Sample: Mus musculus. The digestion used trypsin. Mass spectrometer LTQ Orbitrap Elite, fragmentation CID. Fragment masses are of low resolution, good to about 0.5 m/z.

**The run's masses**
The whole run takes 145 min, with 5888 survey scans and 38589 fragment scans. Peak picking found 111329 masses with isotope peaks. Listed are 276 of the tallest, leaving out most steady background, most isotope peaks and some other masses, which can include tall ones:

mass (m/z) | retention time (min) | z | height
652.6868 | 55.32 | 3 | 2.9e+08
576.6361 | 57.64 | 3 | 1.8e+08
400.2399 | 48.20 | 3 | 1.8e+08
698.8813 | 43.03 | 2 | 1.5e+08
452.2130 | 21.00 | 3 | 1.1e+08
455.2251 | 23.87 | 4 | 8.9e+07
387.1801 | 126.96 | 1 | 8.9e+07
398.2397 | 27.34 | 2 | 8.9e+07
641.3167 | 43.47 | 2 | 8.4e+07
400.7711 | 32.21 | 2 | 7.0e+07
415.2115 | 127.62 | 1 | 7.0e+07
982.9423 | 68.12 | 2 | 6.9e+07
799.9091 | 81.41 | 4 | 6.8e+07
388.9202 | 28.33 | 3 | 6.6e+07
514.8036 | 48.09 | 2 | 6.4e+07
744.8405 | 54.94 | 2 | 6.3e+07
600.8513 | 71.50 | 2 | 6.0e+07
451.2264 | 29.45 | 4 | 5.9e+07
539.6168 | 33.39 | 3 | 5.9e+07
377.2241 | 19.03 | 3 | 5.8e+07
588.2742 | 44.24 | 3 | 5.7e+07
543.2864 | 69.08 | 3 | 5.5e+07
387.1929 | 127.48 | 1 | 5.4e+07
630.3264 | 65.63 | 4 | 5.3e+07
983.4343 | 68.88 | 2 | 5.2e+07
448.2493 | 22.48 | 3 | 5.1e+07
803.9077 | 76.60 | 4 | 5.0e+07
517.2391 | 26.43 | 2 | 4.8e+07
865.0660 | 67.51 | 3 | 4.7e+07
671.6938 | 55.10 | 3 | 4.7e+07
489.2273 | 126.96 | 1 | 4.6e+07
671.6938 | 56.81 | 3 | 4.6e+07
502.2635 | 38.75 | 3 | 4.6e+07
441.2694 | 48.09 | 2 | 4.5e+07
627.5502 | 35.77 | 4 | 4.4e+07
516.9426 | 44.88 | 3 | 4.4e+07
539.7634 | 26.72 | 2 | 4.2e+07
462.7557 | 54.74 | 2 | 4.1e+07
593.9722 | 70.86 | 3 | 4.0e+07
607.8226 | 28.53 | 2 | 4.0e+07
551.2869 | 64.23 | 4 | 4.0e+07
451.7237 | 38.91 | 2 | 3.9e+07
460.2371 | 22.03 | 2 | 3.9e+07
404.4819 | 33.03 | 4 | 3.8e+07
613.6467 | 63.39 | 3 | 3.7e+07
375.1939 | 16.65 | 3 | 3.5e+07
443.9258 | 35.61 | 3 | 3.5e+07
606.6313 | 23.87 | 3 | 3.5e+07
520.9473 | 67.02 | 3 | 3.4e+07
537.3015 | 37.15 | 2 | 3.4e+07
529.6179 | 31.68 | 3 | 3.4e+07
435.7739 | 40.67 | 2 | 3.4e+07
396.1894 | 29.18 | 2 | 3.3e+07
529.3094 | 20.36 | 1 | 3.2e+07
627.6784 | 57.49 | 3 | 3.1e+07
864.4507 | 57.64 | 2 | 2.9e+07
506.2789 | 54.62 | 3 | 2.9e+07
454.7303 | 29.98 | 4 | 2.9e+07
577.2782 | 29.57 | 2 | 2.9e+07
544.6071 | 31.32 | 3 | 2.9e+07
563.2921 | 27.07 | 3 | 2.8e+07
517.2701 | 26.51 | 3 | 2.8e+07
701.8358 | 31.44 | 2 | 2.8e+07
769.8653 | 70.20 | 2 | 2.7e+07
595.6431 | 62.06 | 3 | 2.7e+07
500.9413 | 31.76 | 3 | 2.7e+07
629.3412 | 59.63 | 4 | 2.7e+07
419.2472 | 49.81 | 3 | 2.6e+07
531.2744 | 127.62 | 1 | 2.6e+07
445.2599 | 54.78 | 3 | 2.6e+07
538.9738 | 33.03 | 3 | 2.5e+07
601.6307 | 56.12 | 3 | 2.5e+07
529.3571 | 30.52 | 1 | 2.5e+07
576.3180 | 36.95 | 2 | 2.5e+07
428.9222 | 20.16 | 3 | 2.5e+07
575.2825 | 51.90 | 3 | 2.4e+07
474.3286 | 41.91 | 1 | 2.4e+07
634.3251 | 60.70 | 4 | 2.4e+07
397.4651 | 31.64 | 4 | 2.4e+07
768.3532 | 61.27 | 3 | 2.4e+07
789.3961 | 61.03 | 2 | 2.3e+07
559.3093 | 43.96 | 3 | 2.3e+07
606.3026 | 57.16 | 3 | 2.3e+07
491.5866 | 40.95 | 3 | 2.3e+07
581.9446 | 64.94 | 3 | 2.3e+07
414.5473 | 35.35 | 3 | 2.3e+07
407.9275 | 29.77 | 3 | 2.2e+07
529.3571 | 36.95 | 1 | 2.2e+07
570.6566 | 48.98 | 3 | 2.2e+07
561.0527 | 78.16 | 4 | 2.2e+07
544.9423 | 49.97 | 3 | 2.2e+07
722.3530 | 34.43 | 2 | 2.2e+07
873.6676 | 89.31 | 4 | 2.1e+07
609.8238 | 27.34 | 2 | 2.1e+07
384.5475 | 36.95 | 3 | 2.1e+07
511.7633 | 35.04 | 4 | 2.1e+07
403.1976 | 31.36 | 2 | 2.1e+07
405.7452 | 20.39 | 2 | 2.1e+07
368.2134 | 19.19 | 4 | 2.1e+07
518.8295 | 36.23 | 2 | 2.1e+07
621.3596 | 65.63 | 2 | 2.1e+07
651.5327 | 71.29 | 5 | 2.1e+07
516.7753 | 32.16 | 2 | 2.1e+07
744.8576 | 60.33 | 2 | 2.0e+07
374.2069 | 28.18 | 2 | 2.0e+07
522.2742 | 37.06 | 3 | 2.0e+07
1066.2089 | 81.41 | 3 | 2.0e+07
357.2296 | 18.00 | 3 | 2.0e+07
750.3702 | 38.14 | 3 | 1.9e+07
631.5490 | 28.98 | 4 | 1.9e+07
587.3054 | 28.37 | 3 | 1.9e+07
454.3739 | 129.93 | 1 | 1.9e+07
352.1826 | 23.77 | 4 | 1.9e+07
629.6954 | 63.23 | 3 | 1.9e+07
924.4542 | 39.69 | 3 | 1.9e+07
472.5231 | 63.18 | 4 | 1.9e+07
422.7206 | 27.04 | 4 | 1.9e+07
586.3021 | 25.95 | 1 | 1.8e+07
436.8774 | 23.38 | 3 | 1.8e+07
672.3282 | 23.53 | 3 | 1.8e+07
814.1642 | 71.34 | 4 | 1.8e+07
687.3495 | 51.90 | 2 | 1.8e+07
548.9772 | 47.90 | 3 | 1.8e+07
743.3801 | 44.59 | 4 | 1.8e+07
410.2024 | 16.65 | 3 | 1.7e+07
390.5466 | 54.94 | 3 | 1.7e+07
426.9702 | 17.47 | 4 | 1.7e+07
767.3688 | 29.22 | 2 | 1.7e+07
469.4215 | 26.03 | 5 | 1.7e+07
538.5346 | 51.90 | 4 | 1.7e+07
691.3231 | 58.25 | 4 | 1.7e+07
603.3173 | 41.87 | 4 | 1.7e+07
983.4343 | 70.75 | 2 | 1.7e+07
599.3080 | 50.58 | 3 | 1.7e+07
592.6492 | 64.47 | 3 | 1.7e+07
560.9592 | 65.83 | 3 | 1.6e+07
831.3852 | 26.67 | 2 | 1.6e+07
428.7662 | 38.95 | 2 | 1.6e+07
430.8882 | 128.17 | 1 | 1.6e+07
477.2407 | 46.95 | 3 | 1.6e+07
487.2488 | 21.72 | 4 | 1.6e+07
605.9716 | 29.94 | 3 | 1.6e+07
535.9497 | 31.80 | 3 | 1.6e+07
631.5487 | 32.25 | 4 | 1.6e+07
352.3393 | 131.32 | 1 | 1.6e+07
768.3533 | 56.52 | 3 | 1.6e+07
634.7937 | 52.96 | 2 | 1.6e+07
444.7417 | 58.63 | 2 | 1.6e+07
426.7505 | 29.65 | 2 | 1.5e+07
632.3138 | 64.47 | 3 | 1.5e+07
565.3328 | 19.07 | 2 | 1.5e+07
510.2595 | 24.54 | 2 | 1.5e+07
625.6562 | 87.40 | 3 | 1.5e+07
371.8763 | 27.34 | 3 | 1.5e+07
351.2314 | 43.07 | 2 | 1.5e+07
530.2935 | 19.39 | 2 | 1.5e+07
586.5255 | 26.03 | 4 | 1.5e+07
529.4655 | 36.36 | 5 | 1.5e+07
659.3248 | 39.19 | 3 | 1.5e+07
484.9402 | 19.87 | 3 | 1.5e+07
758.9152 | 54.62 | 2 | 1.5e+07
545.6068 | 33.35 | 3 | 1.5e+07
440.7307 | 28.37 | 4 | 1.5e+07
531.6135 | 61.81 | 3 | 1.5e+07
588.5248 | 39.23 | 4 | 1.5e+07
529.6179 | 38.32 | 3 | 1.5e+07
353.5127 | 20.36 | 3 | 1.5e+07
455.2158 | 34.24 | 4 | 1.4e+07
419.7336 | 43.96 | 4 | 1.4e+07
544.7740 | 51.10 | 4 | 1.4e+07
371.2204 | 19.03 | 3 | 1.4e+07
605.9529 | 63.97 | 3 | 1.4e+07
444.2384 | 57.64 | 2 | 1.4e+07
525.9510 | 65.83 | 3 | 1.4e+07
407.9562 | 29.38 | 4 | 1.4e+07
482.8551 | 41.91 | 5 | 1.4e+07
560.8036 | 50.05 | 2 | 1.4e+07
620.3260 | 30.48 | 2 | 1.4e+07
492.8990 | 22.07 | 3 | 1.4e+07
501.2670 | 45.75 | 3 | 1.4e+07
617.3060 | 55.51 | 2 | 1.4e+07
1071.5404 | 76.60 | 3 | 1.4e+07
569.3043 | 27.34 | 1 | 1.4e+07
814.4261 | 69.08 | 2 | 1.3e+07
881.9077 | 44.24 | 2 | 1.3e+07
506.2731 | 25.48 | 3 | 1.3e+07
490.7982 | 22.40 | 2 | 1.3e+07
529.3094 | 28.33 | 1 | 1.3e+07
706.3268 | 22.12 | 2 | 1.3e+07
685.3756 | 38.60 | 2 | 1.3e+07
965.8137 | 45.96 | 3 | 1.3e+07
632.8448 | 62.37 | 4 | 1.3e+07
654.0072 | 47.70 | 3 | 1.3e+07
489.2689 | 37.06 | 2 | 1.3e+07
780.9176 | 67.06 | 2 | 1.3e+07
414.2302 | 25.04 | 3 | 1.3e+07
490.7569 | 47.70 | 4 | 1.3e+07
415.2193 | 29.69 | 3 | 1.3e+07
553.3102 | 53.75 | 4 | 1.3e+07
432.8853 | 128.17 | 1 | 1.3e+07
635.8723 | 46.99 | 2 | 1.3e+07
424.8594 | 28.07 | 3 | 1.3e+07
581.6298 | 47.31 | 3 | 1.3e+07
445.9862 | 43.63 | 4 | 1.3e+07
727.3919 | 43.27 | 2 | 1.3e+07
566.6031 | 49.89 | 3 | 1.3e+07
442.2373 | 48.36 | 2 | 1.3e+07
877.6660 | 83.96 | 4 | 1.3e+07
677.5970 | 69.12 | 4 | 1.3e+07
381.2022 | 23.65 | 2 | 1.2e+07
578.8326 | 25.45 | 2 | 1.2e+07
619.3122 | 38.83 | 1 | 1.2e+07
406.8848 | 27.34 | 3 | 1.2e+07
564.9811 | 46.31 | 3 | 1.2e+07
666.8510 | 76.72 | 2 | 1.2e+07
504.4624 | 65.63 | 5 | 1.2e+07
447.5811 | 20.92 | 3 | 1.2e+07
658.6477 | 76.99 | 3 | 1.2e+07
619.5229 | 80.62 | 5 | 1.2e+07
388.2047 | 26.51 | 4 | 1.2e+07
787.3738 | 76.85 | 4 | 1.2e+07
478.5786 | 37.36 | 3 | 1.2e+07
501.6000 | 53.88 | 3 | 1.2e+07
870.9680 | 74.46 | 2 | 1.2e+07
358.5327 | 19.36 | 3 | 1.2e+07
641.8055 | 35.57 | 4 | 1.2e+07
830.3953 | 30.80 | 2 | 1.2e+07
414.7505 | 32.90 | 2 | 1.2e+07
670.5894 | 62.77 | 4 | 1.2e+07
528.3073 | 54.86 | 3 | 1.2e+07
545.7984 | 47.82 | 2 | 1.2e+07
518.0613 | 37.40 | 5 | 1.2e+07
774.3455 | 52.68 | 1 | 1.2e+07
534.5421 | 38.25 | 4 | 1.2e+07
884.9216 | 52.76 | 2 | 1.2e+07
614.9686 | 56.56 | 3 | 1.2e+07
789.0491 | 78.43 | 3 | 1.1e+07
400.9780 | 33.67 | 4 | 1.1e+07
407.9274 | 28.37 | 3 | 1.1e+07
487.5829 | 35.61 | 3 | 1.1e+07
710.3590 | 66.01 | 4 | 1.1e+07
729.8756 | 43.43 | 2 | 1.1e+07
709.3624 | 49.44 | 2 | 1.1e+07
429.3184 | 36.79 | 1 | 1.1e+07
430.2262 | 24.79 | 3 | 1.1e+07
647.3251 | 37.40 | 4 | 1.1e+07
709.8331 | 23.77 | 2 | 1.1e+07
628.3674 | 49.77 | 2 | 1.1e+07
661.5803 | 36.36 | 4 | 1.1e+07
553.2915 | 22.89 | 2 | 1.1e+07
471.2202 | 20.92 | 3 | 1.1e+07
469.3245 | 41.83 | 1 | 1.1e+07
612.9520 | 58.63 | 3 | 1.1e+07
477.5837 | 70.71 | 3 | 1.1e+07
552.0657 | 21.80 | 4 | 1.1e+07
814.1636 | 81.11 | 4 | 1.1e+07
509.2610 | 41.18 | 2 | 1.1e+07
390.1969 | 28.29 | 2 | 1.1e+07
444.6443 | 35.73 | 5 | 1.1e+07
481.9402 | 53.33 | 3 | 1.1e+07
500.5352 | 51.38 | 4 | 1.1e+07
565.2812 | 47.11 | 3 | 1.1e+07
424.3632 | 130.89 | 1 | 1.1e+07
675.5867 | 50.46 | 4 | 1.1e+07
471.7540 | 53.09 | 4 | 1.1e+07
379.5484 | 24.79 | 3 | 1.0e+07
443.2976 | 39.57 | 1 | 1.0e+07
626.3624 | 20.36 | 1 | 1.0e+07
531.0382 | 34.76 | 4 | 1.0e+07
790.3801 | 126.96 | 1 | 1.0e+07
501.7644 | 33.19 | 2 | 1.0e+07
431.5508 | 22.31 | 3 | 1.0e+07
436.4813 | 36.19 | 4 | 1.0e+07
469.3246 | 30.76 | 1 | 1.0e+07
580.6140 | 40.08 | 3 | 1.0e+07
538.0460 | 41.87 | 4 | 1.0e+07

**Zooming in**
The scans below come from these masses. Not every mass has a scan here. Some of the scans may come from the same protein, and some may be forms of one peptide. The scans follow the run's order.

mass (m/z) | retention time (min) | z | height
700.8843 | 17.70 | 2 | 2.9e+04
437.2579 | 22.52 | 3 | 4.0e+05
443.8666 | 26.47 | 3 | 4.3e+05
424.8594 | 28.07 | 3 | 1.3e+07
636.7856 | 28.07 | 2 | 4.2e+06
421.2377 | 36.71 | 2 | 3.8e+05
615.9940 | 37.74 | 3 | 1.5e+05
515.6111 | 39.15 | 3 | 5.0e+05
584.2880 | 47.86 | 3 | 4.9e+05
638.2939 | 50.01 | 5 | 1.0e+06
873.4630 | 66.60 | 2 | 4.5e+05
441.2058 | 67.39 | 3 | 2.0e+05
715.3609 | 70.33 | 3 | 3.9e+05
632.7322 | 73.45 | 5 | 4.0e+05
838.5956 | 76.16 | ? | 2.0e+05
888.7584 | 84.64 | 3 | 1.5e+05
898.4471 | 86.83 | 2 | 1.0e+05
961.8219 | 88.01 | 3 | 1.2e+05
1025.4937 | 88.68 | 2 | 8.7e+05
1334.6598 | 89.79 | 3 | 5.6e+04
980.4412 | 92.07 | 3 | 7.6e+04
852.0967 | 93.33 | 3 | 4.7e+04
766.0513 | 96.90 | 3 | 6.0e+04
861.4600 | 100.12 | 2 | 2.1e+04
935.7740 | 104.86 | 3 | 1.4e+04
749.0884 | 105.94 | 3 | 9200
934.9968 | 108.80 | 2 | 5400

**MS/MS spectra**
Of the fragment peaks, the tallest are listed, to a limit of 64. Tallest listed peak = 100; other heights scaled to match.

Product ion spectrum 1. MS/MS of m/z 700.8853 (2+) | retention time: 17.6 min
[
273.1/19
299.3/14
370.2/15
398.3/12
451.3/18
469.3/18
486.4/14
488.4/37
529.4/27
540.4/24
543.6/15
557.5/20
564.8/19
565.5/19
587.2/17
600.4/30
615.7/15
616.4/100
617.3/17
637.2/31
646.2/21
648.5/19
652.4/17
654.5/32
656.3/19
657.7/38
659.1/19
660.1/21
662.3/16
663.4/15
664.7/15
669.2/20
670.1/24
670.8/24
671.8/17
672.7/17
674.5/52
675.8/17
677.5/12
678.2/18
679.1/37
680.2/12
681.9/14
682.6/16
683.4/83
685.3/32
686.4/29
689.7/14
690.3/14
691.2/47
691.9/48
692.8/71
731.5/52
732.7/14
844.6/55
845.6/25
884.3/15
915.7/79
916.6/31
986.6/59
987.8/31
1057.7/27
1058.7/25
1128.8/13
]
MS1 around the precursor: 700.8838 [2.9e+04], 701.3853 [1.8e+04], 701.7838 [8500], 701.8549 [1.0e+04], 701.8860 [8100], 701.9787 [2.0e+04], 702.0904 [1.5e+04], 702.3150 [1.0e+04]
Suggested sequence: SNAAAAALDKK[Carbamidomethyl]QR (leaning, 65%); SNAAAAALDK[Carbamidomethyl]KQR (doubtful, 5%)
The fragments leave the site open.
Fragment matches under the best match: 488.4 [y(3)], 616.4 [y(4)], 731.5 [y(5)], 844.6 [y(6)], 915.7 [y(7)], 986.6 [y(8)], 1057.7 [y(9)], 1128.8 [y(10)], 600.4 [y(11) 2+], 657.7 [y(12) 2+], 273.1 [b(3)], 486.4 [b(6)], 557.5 [b(7)], 398.3 [b(5)-NH3], 469.3 [b(6)-NH3], 540.4 [b(7)-NH3], 652.4 [b(8)-H2O], 529.4 [y(9) 2+ or a(7)], 691.9 [precursor-H2O 2+], 692.8 [precursor-NH3 2+], 617.3 [y(4) M+1], 845.6 [y(6) M+1], 916.6 [y(7) M+1]

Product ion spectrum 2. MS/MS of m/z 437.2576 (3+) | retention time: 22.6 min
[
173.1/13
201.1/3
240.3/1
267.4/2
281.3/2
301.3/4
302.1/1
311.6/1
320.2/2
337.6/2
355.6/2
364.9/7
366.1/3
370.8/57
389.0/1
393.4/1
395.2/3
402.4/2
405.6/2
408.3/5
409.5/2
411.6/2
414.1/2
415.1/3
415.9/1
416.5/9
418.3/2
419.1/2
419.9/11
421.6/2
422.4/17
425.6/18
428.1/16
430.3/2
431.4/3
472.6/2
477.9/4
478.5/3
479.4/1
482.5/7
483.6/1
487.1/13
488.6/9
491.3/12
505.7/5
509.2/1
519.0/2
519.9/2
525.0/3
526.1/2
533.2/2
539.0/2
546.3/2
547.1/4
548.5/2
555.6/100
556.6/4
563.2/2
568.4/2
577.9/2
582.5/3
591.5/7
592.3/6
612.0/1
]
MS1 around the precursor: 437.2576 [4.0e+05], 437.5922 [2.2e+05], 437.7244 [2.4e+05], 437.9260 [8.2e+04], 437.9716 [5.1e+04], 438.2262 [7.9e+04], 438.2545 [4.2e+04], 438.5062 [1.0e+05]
Suggested sequence: SIHELEK[Carbamidomethyl]IRK (leaning, 65%); SIHELE[Carbamidomethyl]KIRK (doubtful, 5%)
The fragments leave the site open.
Fragment matches under the best match: 416.5 [y(3)], 422.4 [y(6) 2+], 487.1 [y(7) 2+], 555.6 [y(8) 2+], 370.8 [y(8) 3+], 201.1 [b(2)], 582.5 [b(9) 2+], 320.2 [b(3)-H2O], 173.1 [a(2)]

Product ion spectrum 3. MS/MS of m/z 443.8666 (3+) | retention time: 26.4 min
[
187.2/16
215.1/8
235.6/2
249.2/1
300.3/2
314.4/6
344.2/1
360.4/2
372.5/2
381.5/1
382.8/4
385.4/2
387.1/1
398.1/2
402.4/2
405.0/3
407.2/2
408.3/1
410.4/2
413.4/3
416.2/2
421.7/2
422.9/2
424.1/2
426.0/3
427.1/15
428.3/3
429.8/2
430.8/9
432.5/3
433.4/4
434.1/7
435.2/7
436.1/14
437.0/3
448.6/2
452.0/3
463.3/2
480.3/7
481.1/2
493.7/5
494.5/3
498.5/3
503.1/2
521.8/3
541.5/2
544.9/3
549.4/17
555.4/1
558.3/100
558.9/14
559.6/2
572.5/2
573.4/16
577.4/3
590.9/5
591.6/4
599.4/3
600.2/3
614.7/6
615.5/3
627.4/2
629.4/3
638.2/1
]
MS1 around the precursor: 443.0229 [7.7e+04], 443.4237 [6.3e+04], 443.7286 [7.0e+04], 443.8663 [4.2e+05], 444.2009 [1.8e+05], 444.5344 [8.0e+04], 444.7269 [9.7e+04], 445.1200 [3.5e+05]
Suggested sequence: TLEDQMNEH[Carbamidomethyl]R (doubtful, 35%); TLEDQM[Carbamidomethyl]NEHR (doubtful, 15%); TLEDQMNE[Carbamidomethyl]HR (doubtful, 15%); TLED[Carbamidomethyl]QMNEHR (doubtful, 5%)
The fragments leave the site open.
Fragment matches under the best match: 436.1 [y(6) 2+], 558.3 [y(8) 2+], 215.1 [b(2)], 549.4 [y(8)-H2O 2+], 187.2 [a(2)]

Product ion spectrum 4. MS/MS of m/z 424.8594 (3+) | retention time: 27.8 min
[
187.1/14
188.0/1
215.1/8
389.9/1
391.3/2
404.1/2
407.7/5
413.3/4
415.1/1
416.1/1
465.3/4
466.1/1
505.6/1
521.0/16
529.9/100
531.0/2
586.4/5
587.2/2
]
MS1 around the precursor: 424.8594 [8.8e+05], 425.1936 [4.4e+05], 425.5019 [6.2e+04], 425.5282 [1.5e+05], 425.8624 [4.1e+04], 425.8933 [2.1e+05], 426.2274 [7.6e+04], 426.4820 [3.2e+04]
Suggested sequence: TLEDQMNEHR (confident, 99%)
Fragment matches: 465.3 [y(7) 2+], 529.9 [y(8) 2+], 586.4 [y(9) 2+], 215.1 [b(2)], 521.0 [y(8)-H2O 2+], 187.1 [a(2)]

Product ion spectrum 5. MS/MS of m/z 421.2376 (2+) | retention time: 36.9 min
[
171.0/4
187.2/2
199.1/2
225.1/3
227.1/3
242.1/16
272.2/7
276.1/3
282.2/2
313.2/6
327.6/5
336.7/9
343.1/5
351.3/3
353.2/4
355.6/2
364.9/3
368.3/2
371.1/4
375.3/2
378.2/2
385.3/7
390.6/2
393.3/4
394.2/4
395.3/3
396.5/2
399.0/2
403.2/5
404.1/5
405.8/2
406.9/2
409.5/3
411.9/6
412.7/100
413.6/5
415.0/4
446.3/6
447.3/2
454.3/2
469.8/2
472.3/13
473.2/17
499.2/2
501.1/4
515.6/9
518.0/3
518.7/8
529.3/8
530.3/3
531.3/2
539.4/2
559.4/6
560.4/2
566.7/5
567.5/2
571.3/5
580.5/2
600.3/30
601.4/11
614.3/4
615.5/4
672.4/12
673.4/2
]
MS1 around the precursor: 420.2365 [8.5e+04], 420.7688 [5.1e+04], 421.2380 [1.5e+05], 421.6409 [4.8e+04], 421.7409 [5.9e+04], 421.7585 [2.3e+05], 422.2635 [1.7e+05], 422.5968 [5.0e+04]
Suggested sequence: LQAWAPR (fairly confident, 95%)
Fragment matches: 272.2 [y(2)], 343.1 [y(3)], 529.3 [y(4)], 600.3 [y(5)], 242.1 [b(2)], 313.2 [b(3)], 499.2 [b(4)], 225.1 [b(2)-NH3], 530.3 [y(4) M+1], 601.4 [y(5) M+1]

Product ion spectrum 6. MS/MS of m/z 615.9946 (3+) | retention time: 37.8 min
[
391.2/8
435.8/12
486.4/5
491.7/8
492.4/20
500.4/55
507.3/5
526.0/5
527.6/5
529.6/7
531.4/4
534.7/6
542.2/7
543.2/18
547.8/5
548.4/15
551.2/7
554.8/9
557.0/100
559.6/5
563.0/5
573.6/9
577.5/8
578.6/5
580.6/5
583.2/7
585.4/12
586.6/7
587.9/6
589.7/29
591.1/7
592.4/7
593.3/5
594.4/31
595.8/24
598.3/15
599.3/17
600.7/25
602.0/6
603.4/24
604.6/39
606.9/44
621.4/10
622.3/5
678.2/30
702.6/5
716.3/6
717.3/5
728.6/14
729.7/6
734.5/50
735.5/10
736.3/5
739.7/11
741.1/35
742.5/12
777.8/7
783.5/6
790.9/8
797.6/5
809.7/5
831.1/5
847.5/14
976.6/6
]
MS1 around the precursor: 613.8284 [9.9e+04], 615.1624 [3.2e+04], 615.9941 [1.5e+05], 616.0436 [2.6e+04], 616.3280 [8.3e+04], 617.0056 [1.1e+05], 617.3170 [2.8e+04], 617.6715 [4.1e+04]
Suggested sequence: [Carbamidomethyl]-SRKLAEQELIETSER (doubtful, 35%); SRK[Carbamidomethyl]LAEQELIETSER (doubtful, 30%); SRKLAE[Carbamidomethyl]QELIETSER (doubtful, 5%)
The fragments leave the site open.
Fragment matches under the best match: 492.4 [y(4)], 621.4 [y(5)], 734.5 [y(6)], 847.5 [y(7)], 976.6 [y(8)], 742.5 [b(6)], 435.8 [b(7) 2+], 500.4 [b(8) 2+], 557.0 [b(9) 2+], 678.2 [b(11) 2+], 728.6 [b(12) 2+], 603.4 [y(5)-H2O], 604.6 [b(10)-H2O 2+], 622.3 [y(5) M+1], 735.5 [y(6) M+1]

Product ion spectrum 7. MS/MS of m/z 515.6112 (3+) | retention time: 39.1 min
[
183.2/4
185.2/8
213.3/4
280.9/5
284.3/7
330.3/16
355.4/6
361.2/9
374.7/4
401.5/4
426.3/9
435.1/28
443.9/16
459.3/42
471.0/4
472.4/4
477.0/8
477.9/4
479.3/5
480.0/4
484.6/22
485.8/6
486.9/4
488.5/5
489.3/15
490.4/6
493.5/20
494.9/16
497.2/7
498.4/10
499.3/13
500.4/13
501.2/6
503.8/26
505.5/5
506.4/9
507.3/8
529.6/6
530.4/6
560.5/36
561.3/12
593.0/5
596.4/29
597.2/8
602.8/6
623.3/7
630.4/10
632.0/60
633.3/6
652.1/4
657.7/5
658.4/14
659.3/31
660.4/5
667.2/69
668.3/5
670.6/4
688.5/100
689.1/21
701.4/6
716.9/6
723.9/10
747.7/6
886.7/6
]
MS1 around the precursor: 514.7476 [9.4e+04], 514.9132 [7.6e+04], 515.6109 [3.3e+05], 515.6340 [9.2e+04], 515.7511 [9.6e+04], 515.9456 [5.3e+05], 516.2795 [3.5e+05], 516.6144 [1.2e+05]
Suggested sequence: VLSKANSE[Carbamidomethyl]VAQWR (leaning, 65%); VLSK[Carbamidomethyl]ANSEVAQWR (doubtful, 20%)
The fragments leave the site open.
Fragment matches under the best match: 361.2 [y(2)], 489.3 [y(3)], 560.5 [y(4)], 659.3 [y(5)], 330.3 [y(5) 2+], 623.3 [y(10) 2+], 667.2 [y(11) 2+], 213.3 [b(2)], 499.3 [b(5)], 443.9 [b(8) 2+], 493.5 [b(9) 2+], 593.0 [b(11) 2+], 185.2 [a(2)], 490.4 [y(3) M+1], 561.3 [y(4) M+1], 660.4 [y(5) M+1]

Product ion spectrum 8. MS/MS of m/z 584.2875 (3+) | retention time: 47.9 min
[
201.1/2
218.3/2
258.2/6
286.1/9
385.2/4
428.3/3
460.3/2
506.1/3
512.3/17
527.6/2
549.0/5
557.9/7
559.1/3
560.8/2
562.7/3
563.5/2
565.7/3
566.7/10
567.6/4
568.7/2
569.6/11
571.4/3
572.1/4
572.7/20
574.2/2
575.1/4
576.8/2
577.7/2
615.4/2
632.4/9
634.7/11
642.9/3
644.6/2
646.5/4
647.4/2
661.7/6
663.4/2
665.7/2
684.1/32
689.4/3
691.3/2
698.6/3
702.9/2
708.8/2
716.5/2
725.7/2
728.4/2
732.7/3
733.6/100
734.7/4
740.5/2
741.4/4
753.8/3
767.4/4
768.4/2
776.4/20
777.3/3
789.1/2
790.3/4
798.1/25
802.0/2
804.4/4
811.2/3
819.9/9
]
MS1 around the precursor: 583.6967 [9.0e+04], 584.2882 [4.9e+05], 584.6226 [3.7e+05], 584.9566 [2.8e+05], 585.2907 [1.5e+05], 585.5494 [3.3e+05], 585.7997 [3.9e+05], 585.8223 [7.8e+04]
Suggested sequence: ERSGGM[Oxidation]DAVQTVTGGLR selected as M+1 (doubtful, 35%); ERSGGM[Oxidation]DAVQ[Deamidated]TVTGGLR (doubtful, 15%)
The extra dalton could be deamidation or an isotope peak.
Fragment matches under the best match: 632.4 [y(12) 2+], 689.4 [y(14) 2+], 286.1 [b(2)], 258.2 [a(2)]

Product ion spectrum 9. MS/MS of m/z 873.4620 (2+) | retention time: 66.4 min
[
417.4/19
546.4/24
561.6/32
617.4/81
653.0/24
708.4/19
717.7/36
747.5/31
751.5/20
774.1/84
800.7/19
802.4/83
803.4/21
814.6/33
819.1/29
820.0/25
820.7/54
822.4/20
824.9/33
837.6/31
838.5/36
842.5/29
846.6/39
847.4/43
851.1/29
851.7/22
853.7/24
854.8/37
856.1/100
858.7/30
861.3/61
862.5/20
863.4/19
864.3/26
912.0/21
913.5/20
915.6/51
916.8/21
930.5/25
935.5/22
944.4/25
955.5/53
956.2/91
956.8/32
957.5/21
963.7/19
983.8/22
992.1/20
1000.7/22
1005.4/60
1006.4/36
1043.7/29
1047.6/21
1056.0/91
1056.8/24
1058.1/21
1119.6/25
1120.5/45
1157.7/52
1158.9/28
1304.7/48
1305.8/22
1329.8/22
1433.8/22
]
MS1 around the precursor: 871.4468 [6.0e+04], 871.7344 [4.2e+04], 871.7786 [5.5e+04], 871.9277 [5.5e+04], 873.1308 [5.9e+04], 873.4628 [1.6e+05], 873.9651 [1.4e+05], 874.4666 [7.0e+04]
Suggested sequence: AQLEFNQIK[Carbamidomethyl]AEIER (fairly confident, 90%)
Fragment matches: 417.4 [y(3)], 546.4 [y(4)], 617.4 [y(5)], 802.4 [y(6)], 915.6 [y(7)], 1043.7 [y(8)], 1157.7 [y(9)], 1304.7 [y(10)], 653.0 [y(10) 2+], 1433.8 [y(11)], 717.7 [y(11) 2+], 774.1 [y(12) 2+], 944.4 [b(8)], 1329.8 [b(11)], 803.4 [y(6) M+1], 916.8 [y(7) M+1], 1305.8 [y(10) M+1]

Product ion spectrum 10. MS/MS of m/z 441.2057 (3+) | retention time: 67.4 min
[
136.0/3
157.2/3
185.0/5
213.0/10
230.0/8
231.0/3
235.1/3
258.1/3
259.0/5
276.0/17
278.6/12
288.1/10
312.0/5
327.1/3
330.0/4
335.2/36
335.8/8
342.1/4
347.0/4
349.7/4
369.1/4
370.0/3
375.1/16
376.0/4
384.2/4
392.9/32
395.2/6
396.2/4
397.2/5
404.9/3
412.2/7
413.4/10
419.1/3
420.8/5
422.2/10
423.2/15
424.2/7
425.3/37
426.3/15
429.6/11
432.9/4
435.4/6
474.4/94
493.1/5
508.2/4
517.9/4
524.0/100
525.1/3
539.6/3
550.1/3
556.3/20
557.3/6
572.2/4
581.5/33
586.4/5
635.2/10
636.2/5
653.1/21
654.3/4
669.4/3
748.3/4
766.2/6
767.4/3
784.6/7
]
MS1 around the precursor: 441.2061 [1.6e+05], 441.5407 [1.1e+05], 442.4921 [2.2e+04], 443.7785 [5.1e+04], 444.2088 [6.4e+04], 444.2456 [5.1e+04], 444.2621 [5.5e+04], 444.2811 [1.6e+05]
Suggested sequence: C[Carbamidomethyl]DVYDIMHLR (confident, 99%)
Fragment matches: 288.1 [y(2)], 425.3 [y(3)], 556.3 [y(4)], 278.6 [y(4) 2+], 669.4 [y(5)], 335.2 [y(5) 2+], 392.9 [y(6) 2+], 474.4 [y(7) 2+], 524.0 [y(8) 2+], 581.5 [y(9) 2+], 276.0 [b(2)], 375.1 [b(3)], 653.1 [b(5)], 766.2 [b(6)], 258.1 [b(2)-H2O], 635.2 [b(5)-H2O], 748.3 [b(6)-H2O], 136.0 [immonium Y], 376.0 [b(3) M+1], 557.3 [y(4) M+1], 636.2 [b(5)-H2O M+1], 767.4 [b(6) M+1]

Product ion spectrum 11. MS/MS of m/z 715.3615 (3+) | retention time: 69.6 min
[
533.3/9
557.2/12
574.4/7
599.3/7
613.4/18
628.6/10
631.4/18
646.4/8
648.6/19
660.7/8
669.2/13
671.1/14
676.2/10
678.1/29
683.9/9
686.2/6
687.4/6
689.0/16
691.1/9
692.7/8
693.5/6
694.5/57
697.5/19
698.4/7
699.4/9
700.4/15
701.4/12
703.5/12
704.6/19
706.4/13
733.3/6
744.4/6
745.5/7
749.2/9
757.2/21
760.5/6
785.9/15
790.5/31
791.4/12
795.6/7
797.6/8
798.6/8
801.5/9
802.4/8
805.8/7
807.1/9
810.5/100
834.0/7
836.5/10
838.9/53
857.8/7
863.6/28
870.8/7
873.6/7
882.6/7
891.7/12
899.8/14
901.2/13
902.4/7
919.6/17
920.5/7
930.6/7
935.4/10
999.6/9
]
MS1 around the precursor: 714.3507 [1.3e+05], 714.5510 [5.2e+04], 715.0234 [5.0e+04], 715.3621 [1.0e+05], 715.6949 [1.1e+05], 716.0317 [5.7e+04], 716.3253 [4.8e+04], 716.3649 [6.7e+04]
Suggested sequence: unassigned

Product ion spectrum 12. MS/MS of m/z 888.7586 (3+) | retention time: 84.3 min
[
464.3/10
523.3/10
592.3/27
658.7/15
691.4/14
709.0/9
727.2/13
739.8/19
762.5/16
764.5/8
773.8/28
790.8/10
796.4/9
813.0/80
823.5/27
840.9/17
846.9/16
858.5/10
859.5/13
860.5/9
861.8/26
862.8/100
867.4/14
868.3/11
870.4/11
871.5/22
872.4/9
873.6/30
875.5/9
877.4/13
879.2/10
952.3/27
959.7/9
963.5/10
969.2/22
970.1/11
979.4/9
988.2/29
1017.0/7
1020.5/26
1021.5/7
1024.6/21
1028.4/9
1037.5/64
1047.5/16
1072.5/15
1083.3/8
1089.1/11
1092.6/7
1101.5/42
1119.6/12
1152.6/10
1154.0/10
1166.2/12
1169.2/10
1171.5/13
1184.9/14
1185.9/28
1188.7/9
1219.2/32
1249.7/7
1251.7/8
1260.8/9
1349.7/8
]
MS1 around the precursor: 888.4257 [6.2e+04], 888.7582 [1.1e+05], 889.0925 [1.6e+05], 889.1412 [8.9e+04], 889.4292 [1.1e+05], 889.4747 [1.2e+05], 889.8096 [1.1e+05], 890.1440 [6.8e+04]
Suggested sequence: [Carbamidomethyl]-KKMDADLSQLQTEVEEAVQEC[Carbamidomethyl]R (doubtful, 30%); KK[Carbamidomethyl]MDADLSQLQTEVEEAVQEC[Carbamidomethyl]R (doubtful, 15%); K[Carbamidomethyl]KMDADLSQLQTEVEEAVQEC[Carbamidomethyl]R (doubtful, 15%)
The fragments leave the site open.
Fragment matches under the best match: 464.3 [y(3)], 592.3 [y(4)], 691.4 [y(5)], 762.5 [y(6)], 1020.5 [y(8)], 1119.6 [y(9)], 1349.7 [y(11)], 739.8 [y(12) 2+], 796.4 [y(13) 2+], 859.5 [b(7)], 658.7 [b(11) 2+], 709.0 [b(12) 2+], 773.8 [b(13) 2+], 952.3 [b(16) 2+], 1037.5 [b(18) 2+], 860.5 [b(7) M+1], 1021.5 [y(8) M+1]

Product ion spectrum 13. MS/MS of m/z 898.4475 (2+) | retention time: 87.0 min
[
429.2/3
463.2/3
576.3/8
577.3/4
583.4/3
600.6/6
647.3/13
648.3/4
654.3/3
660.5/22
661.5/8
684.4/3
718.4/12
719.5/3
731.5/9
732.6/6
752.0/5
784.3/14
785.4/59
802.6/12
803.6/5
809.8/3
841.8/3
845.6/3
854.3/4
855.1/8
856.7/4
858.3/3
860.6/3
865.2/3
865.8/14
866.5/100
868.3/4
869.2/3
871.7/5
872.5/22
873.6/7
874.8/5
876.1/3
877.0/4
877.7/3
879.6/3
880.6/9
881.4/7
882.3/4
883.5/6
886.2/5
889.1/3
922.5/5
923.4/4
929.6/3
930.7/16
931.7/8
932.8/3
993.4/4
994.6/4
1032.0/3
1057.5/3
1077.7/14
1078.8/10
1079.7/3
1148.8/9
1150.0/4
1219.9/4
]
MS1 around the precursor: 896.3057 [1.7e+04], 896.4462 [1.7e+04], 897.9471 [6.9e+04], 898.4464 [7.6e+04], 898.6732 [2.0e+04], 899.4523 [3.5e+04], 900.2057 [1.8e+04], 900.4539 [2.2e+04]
Suggested sequence: [Carbamyl]-ADAEM[Oxidation]AAFGAAAPFLRK (fairly confident, 90%)
Fragment matches: 660.5 [y(5)], 731.5 [y(6)], 802.6 [y(7)], 930.7 [y(9)], 1077.7 [y(10)], 1148.8 [y(11)], 1219.9 [y(12)], 784.3 [y(15) 2+], 577.3 [b(5)], 866.5 [b(8)], 923.4 [b(9)], 661.5 [y(5) M+1], 803.6 [y(7) M+1], 931.7 [y(9) M+1], 1078.8 [y(10) M+1]

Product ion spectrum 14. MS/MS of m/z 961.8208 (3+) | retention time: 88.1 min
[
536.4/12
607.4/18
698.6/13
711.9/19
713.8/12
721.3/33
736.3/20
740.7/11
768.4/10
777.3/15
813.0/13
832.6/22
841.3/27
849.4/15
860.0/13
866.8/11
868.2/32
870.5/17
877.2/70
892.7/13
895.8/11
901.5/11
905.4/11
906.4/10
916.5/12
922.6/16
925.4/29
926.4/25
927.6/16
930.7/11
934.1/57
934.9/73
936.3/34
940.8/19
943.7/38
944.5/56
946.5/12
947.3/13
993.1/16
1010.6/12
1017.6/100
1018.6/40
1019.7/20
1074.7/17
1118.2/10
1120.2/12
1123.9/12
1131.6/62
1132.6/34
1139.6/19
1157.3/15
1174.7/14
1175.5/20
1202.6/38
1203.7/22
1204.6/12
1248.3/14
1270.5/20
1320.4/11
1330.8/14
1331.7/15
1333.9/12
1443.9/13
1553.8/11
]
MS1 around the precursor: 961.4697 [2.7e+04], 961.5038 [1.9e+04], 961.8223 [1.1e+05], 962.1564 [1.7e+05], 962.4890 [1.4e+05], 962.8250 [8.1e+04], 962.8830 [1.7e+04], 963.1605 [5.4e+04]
Suggested sequence: DQTPGK[Carbamidomethyl]GTLEDQIIQANPALEAFGNAK (doubtful, 25%); DQTPGKGTLE[Carbamidomethyl]DQIIQANPALEAFGNAK (doubtful, 25%); DQTPGKGTLED[Carbamidomethyl]QIIQANPALEAFGNAK (doubtful, 20%)
The fragments leave the site open.
Fragment matches under the best match: 536.4 [y(5)], 607.4 [y(6)], 736.3 [y(7)], 849.4 [y(8)], 1017.6 [y(10)], 1131.6 [y(11)], 1202.6 [y(12)], 1330.8 [y(13)], 1443.9 [y(14)], 1270.5 [y(24) 2+], 721.3 [b(13) 2+], 1553.8 [b(14)], 777.3 [b(14) 2+], 877.2 [b(16) 2+], 934.1 [b(17) 2+], 1074.7 [b(20) 2+], 1174.7 [b(22) 2+], 1248.3 [b(23) 2+], 1333.9 [b(25) 2+], 711.9 [b(13)-H2O 2+], 868.2 [b(16)-H2O 2+], 841.3 [b(15) 2+ or y(24)-H2O 3+], 1018.6 [y(10) M+1], 1132.6 [y(11) M+1], 1203.7 [y(12) M+1], 1331.7 [y(13) M+1]

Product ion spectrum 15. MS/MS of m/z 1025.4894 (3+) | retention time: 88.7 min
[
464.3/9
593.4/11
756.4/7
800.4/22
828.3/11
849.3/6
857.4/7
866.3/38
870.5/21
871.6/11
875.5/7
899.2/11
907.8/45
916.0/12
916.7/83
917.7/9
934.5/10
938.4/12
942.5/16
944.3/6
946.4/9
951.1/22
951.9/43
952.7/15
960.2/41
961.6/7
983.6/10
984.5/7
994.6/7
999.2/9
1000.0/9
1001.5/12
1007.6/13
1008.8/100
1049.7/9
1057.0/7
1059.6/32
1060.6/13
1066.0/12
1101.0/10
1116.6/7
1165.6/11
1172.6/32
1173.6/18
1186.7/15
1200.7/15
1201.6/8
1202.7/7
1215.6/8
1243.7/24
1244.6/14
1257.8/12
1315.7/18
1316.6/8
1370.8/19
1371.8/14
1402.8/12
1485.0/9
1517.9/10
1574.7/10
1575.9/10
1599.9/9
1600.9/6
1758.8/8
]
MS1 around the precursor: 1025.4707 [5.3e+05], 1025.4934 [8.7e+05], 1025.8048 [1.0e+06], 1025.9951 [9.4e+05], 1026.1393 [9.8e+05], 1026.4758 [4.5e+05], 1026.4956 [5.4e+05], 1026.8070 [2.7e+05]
Suggested sequence: GLEDLDGGLGSC[Carbamidomethyl]LPSDDLPFLEEPASGRR selected as M+2 (tentative, 50%)
Fragment matches: 849.3 [y(24) 3+], 870.5 [b(9)], 907.8 [b(18) 2+], 1215.6 [y(23) 2+ or b(23) 2+], 871.6 [b(9) M+1]

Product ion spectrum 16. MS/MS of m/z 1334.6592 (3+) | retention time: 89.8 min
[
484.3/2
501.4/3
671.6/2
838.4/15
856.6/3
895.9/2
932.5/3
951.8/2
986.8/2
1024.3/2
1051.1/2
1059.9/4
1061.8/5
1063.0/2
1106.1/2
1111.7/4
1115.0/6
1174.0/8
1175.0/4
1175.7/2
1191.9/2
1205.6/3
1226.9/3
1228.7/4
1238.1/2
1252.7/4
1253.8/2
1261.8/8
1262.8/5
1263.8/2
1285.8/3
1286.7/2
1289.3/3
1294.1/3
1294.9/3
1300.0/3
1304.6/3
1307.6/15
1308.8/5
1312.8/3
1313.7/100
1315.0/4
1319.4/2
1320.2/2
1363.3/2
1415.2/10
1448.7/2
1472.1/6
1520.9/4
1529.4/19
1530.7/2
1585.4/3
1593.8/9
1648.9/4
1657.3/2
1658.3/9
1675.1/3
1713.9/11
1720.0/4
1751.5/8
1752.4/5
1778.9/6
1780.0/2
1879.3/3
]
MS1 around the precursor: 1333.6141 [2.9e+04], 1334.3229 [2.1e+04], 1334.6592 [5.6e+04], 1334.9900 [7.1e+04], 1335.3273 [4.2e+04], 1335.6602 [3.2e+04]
Suggested sequence: M[Oxidation]VSLLQEKNDLQLQVQAEQDN[Deamidated]LADAEERC[Carbamidomethyl]DQLIK (tentative, 40%)
Fragment matches: 1061.8 [y(8)], 1261.8 [y(10)], 838.4 [y(14) 2+], 1415.2 [y(24) 2+], 1529.4 [y(26) 2+], 1657.3 [b(14)], 1313.7 [b(23) 2+], 1751.5 [b(30) 2+], 671.6 [b(6)-NH3], 1063.0 [y(8) M+1], 1262.8 [y(10) M+1]

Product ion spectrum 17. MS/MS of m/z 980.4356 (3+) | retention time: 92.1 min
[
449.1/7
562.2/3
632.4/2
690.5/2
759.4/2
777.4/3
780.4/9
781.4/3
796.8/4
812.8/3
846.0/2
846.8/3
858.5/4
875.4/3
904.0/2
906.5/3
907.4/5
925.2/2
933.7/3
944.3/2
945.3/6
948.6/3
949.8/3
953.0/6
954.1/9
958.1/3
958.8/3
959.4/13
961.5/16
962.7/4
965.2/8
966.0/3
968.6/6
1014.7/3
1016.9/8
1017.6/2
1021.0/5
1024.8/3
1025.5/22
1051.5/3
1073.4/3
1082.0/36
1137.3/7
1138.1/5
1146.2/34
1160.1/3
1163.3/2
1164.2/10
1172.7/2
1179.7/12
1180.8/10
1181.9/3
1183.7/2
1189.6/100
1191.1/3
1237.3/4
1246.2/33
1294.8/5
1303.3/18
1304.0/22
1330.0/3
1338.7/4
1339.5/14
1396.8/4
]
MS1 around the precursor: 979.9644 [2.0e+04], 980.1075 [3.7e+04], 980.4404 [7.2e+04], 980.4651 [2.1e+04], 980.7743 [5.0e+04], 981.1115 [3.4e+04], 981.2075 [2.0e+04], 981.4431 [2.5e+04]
Suggested sequence: M[Oxidation]DADLSQLQTEVEEAVQEC[Carbamidomethyl]RN[Deamidated]AEEK (tentative, 60%); M[Oxidation]DADLSQLQTEVEEAVQ[Deamidated]EC[Carbamidomethyl]RNAEEK (doubtful, 30%)
The fragments leave the site open.
Fragment matches under the best match: 907.4 [y(7)], 1164.2 [y(9)], 961.5 [y(16) 2+], 1025.5 [y(17) 2+], 1082.0 [y(18) 2+], 1146.2 [y(19) 2+], 1189.6 [y(20) 2+], 1246.2 [y(21) 2+], 1304.0 [y(22) 2+], 1339.5 [y(23) 2+], 1396.8 [y(24) 2+], 449.1 [b(4)], 562.2 [b(5)], 777.4 [b(7)], 759.4 [b(7)-H2O]

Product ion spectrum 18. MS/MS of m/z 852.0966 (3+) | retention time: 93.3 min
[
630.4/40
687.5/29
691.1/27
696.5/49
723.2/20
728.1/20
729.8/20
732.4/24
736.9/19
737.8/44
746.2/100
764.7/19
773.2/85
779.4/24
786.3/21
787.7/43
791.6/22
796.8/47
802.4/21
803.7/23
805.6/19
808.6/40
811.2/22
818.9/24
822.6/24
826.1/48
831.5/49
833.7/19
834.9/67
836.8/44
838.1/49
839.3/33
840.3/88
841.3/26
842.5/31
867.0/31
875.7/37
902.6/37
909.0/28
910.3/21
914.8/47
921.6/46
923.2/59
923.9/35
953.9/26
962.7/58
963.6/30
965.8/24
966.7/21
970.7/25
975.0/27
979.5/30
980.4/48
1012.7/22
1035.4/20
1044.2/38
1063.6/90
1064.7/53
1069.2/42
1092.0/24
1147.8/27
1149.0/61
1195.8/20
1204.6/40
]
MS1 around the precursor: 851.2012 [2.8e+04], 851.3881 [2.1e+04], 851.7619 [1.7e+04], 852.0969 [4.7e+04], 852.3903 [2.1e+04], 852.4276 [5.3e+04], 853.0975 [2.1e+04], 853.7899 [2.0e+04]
Suggested sequence: EKSEFK[Carboxymethyl]LELDDVTSNMEQIIK (doubtful, 25%)
Fragment matches: 630.4 [y(5)], 875.7 [y(7)], 962.7 [y(8)], 1063.6 [y(9)], 1149.0 [y(19) 2+], 1204.6 [b(20) 2+], 1195.8 [b(20)-H2O 2+], 963.6 [y(8) M+1], 1064.7 [y(9) M+1]

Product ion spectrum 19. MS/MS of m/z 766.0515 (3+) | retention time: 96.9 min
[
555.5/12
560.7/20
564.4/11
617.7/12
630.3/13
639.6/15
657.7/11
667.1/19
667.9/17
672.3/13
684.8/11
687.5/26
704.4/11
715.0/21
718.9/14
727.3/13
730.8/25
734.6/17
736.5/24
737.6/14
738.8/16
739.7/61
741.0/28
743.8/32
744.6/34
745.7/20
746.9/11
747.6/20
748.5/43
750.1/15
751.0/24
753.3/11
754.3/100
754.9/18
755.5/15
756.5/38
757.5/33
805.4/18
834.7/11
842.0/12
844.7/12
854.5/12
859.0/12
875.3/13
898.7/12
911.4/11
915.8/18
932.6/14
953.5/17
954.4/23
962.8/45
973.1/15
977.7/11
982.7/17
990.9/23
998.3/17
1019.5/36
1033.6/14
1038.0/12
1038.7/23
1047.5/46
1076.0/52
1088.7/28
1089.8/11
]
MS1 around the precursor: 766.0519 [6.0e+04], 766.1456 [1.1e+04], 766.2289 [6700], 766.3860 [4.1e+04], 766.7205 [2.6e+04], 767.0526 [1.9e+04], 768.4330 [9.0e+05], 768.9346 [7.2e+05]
Suggested sequence: SEFKLELDDVTSNME[Carbamidomethyl]QIIK (doubtful, 15%); SEFKLELDDVTSNMEQIIK[Carbamidomethyl] (doubtful, 5%); [Carbamidomethyl]-SEFKLELDDVTSNMEQIIK (doubtful, 5%)
The fragments leave the site open.
Fragment matches under the best match: 687.5 [y(5)], 932.6 [y(7)], 1019.5 [y(8)], 639.6 [b(11) 2+], 739.7 [b(13) 2+], 805.4 [b(14) 2+], 898.7 [b(15) 2+], 962.8 [b(16) 2+]

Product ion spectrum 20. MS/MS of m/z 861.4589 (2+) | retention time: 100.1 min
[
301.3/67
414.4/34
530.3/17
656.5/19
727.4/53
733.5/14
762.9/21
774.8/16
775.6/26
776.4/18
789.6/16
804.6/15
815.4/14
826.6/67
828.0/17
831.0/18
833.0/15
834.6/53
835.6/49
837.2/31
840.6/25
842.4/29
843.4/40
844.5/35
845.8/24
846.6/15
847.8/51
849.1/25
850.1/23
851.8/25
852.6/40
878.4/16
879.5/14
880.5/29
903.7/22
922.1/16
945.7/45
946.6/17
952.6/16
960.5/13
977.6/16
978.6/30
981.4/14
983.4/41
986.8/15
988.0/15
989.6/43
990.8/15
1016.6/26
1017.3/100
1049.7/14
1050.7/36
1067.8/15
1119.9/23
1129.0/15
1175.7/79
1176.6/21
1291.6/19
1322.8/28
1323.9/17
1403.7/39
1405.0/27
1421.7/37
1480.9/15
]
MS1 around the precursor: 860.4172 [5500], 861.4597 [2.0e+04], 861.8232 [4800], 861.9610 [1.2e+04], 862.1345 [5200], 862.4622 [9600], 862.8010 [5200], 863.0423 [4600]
Suggested sequence: not identified

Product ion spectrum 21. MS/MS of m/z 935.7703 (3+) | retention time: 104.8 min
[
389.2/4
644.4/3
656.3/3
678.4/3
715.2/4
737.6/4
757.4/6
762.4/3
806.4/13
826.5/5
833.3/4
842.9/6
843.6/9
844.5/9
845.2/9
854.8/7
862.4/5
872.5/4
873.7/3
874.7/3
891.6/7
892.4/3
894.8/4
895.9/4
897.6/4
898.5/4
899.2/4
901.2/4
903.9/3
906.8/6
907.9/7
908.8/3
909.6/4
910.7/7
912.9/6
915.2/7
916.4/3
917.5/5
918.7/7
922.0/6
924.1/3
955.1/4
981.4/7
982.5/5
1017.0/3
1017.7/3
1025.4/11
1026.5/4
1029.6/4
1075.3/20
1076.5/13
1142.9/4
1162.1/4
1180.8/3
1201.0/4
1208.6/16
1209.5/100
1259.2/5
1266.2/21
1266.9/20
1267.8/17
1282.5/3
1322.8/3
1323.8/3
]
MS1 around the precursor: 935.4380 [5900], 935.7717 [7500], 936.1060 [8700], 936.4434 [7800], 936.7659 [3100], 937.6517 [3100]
Suggested sequence: IC[Carbamidomethyl]DPGLTSFEPEALGN[Deamidated]LVEGMDFHR (tentative, 50%); IC[Carbamidomethyl]DPGLTSFEPEALGNLVEGMDFHR selected as M+1 (doubtful, 25%)
The extra dalton could be deamidation or an isotope peak.
Fragment matches under the best match: 762.4 [y(6)], 891.6 [y(7)], 843.6 [y(15) 2+], 1025.4 [y(18) 2+], 1075.3 [y(19) 2+], 1209.5 [y(22) 2+], 1266.9 [y(23) 2+], 845.2 [y(23) 3+], 389.2 [b(3)], 656.3 [b(6)], 757.4 [b(7)], 844.5 [b(8)], 826.5 [b(8)-H2O], 892.4 [y(7) M+1]

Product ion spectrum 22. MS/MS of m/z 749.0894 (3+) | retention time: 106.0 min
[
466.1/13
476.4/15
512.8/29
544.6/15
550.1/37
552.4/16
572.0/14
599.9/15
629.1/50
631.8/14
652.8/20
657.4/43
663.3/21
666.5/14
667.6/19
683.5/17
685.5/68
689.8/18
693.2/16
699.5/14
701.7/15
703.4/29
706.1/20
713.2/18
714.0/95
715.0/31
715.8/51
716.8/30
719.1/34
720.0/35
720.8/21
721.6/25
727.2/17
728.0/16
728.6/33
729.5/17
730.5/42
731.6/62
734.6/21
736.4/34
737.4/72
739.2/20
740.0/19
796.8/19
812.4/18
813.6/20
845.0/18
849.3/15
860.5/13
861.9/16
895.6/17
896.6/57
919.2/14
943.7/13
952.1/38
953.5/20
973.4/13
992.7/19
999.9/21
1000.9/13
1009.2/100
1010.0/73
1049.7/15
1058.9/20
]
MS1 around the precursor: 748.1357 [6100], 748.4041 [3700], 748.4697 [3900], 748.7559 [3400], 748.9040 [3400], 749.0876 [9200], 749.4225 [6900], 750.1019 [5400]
Suggested sequence: VKNLTEEMAGLDEIIVKLTK selected as M+1 (confident, 98%)
Fragment matches: 943.7 [y(8)], 845.0 [y(15) 2+], 895.6 [y(16) 2+], 952.1 [y(17) 2+], 1009.2 [y(18) 2+], 685.5 [b(6)], 1049.7 [b(19) 2+], 683.5 [y(6)-H2O]

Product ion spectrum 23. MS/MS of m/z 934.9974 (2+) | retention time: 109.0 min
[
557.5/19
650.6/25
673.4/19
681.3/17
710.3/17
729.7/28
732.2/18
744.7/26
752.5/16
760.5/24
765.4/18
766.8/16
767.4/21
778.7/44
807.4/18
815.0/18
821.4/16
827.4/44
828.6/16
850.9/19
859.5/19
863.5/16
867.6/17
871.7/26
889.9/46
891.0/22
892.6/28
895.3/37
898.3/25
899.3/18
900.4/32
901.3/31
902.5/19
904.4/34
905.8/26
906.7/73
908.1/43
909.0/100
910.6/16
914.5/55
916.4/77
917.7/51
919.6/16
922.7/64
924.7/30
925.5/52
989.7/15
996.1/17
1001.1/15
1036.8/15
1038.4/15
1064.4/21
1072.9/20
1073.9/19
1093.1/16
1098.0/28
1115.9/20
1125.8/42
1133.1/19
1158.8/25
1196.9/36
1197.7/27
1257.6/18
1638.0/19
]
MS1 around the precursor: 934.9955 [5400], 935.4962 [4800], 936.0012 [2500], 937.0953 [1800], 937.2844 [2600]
Suggested sequence: [Carbamidomethyl]-SSVSGVVATVFGATGFLGR (doubtful, 30%)
Fragment matches: 650.6 [y(6)], 778.7 [y(8)], 925.5 [y(9)], 1125.8 [y(11)], 1196.9 [y(12)], 673.4 [b(7)], 744.7 [b(8)], 760.5 [y(8)-H2O], 1638.0 [y(17) or b(17)], 1197.7 [y(12) M+1]

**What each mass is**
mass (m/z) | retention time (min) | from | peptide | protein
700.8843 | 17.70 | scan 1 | SNAAAAALDKK[Carbamidomethyl]QR (uncertain) | Myh7 (or a close relative), if the peptide is right
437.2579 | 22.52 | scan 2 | SIHELEK[Carbamidomethyl]IRK (uncertain) | Myh7, if the peptide is right
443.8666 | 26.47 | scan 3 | TLEDQMNEH[Carbamidomethyl]R (only a guess) | Myh7, if the peptide is right
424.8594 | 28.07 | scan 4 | TLEDQMNEHR | Myh7
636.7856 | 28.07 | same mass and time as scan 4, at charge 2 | TLEDQMNEHR | Myh7
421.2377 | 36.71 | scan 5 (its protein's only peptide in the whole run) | LQAWAPR | Jsrp1 (rests on one peptide)
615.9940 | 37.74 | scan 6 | [Carbamidomethyl]-SRKLAEQELIETSER (only a guess) | Myh7 (or a close relative), if the peptide is right
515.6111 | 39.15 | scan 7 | VLSKANSE[Carbamidomethyl]VAQWR (site uncertain) | Myh7 (or a close relative)
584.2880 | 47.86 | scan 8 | ERSGGM[Oxidation]DAVQTVTGGLR selected as M+1 (only a guess) | Ehd4, if the peptide is right
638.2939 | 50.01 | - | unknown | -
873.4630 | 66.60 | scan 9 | AQLEFNQIK[Carbamidomethyl]AEIER | Myh7 (or a close relative)
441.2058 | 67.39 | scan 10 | C[Carbamidomethyl]DVYDIMHLR | Ndufa9
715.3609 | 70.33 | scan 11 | unknown | -
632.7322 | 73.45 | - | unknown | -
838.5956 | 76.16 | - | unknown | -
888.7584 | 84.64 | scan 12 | [Carbamidomethyl]-KKMDADLSQLQTEVEEAVQEC[Carbamidomethyl]R (only a guess) | Myh7, if the peptide is right
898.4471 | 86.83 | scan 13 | [Carbamyl]-ADAEM[Oxidation]AAFGAAAPFLRK | Myh7
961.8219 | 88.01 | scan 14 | DQTPGK[Carbamidomethyl]GTLEDQIIQANPALEAFGNAK (only a guess) | Myh7, if the peptide is right
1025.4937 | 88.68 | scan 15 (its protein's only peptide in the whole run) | GLEDLDGGLGSC[Carbamidomethyl]LPSDDLPFLEEPASGRR selected as M+2 (only a guess) | Jsrp1, if the peptide is right (rests on one peptide)
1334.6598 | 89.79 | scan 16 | M[Oxidation]VSLLQEKNDLQLQVQAEQDN[Deamidated]LADAEERC[Carbamidomethyl]DQLIK (only a guess) | Myh7, if the peptide is right
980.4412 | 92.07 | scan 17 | M[Oxidation]DADLSQLQTEVEEAVQEC[Carbamidomethyl]RN[Deamidated]AEEK (site uncertain) | Myh7
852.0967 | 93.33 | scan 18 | EKSEFK[Carboxymethyl]LELDDVTSNMEQIIK (only a guess) | Myh7 (or a close relative), if the peptide is right
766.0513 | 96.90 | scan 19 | SEFKLELDDVTSNME[Carbamidomethyl]QIIK (only a guess) | Myh7 (or a close relative), if the peptide is right
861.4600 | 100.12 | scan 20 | unknown | -
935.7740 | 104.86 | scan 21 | IC[Carbamidomethyl]DPGLTSFEPEALGN[Deamidated]LVEGMDFHR (only a guess) | Camk2b, if the peptide is right
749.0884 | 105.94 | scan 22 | VKNLTEEMAGLDEIIVKLTK selected as M+1 | Myh7
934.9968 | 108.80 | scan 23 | [Carbamidomethyl]-SSVSGVVATVFGATGFLGR (only a guess) | Ndufa9, if the peptide is right

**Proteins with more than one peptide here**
- Scans 4, 7, 9, 13, 17 and 22: 6 peptides of Myosin-7 (Myh7, Q91Z83). These scans cover residues 2-18, 975-994, 1251-1260, 1360-1372, 1561-1574 and 1730-1754 of its 1935 residues. 2 of the peptides could also come from a close relative. Scans 1, 2, 3, 6, 12, 14, 16, 18 and 19 may belong here too.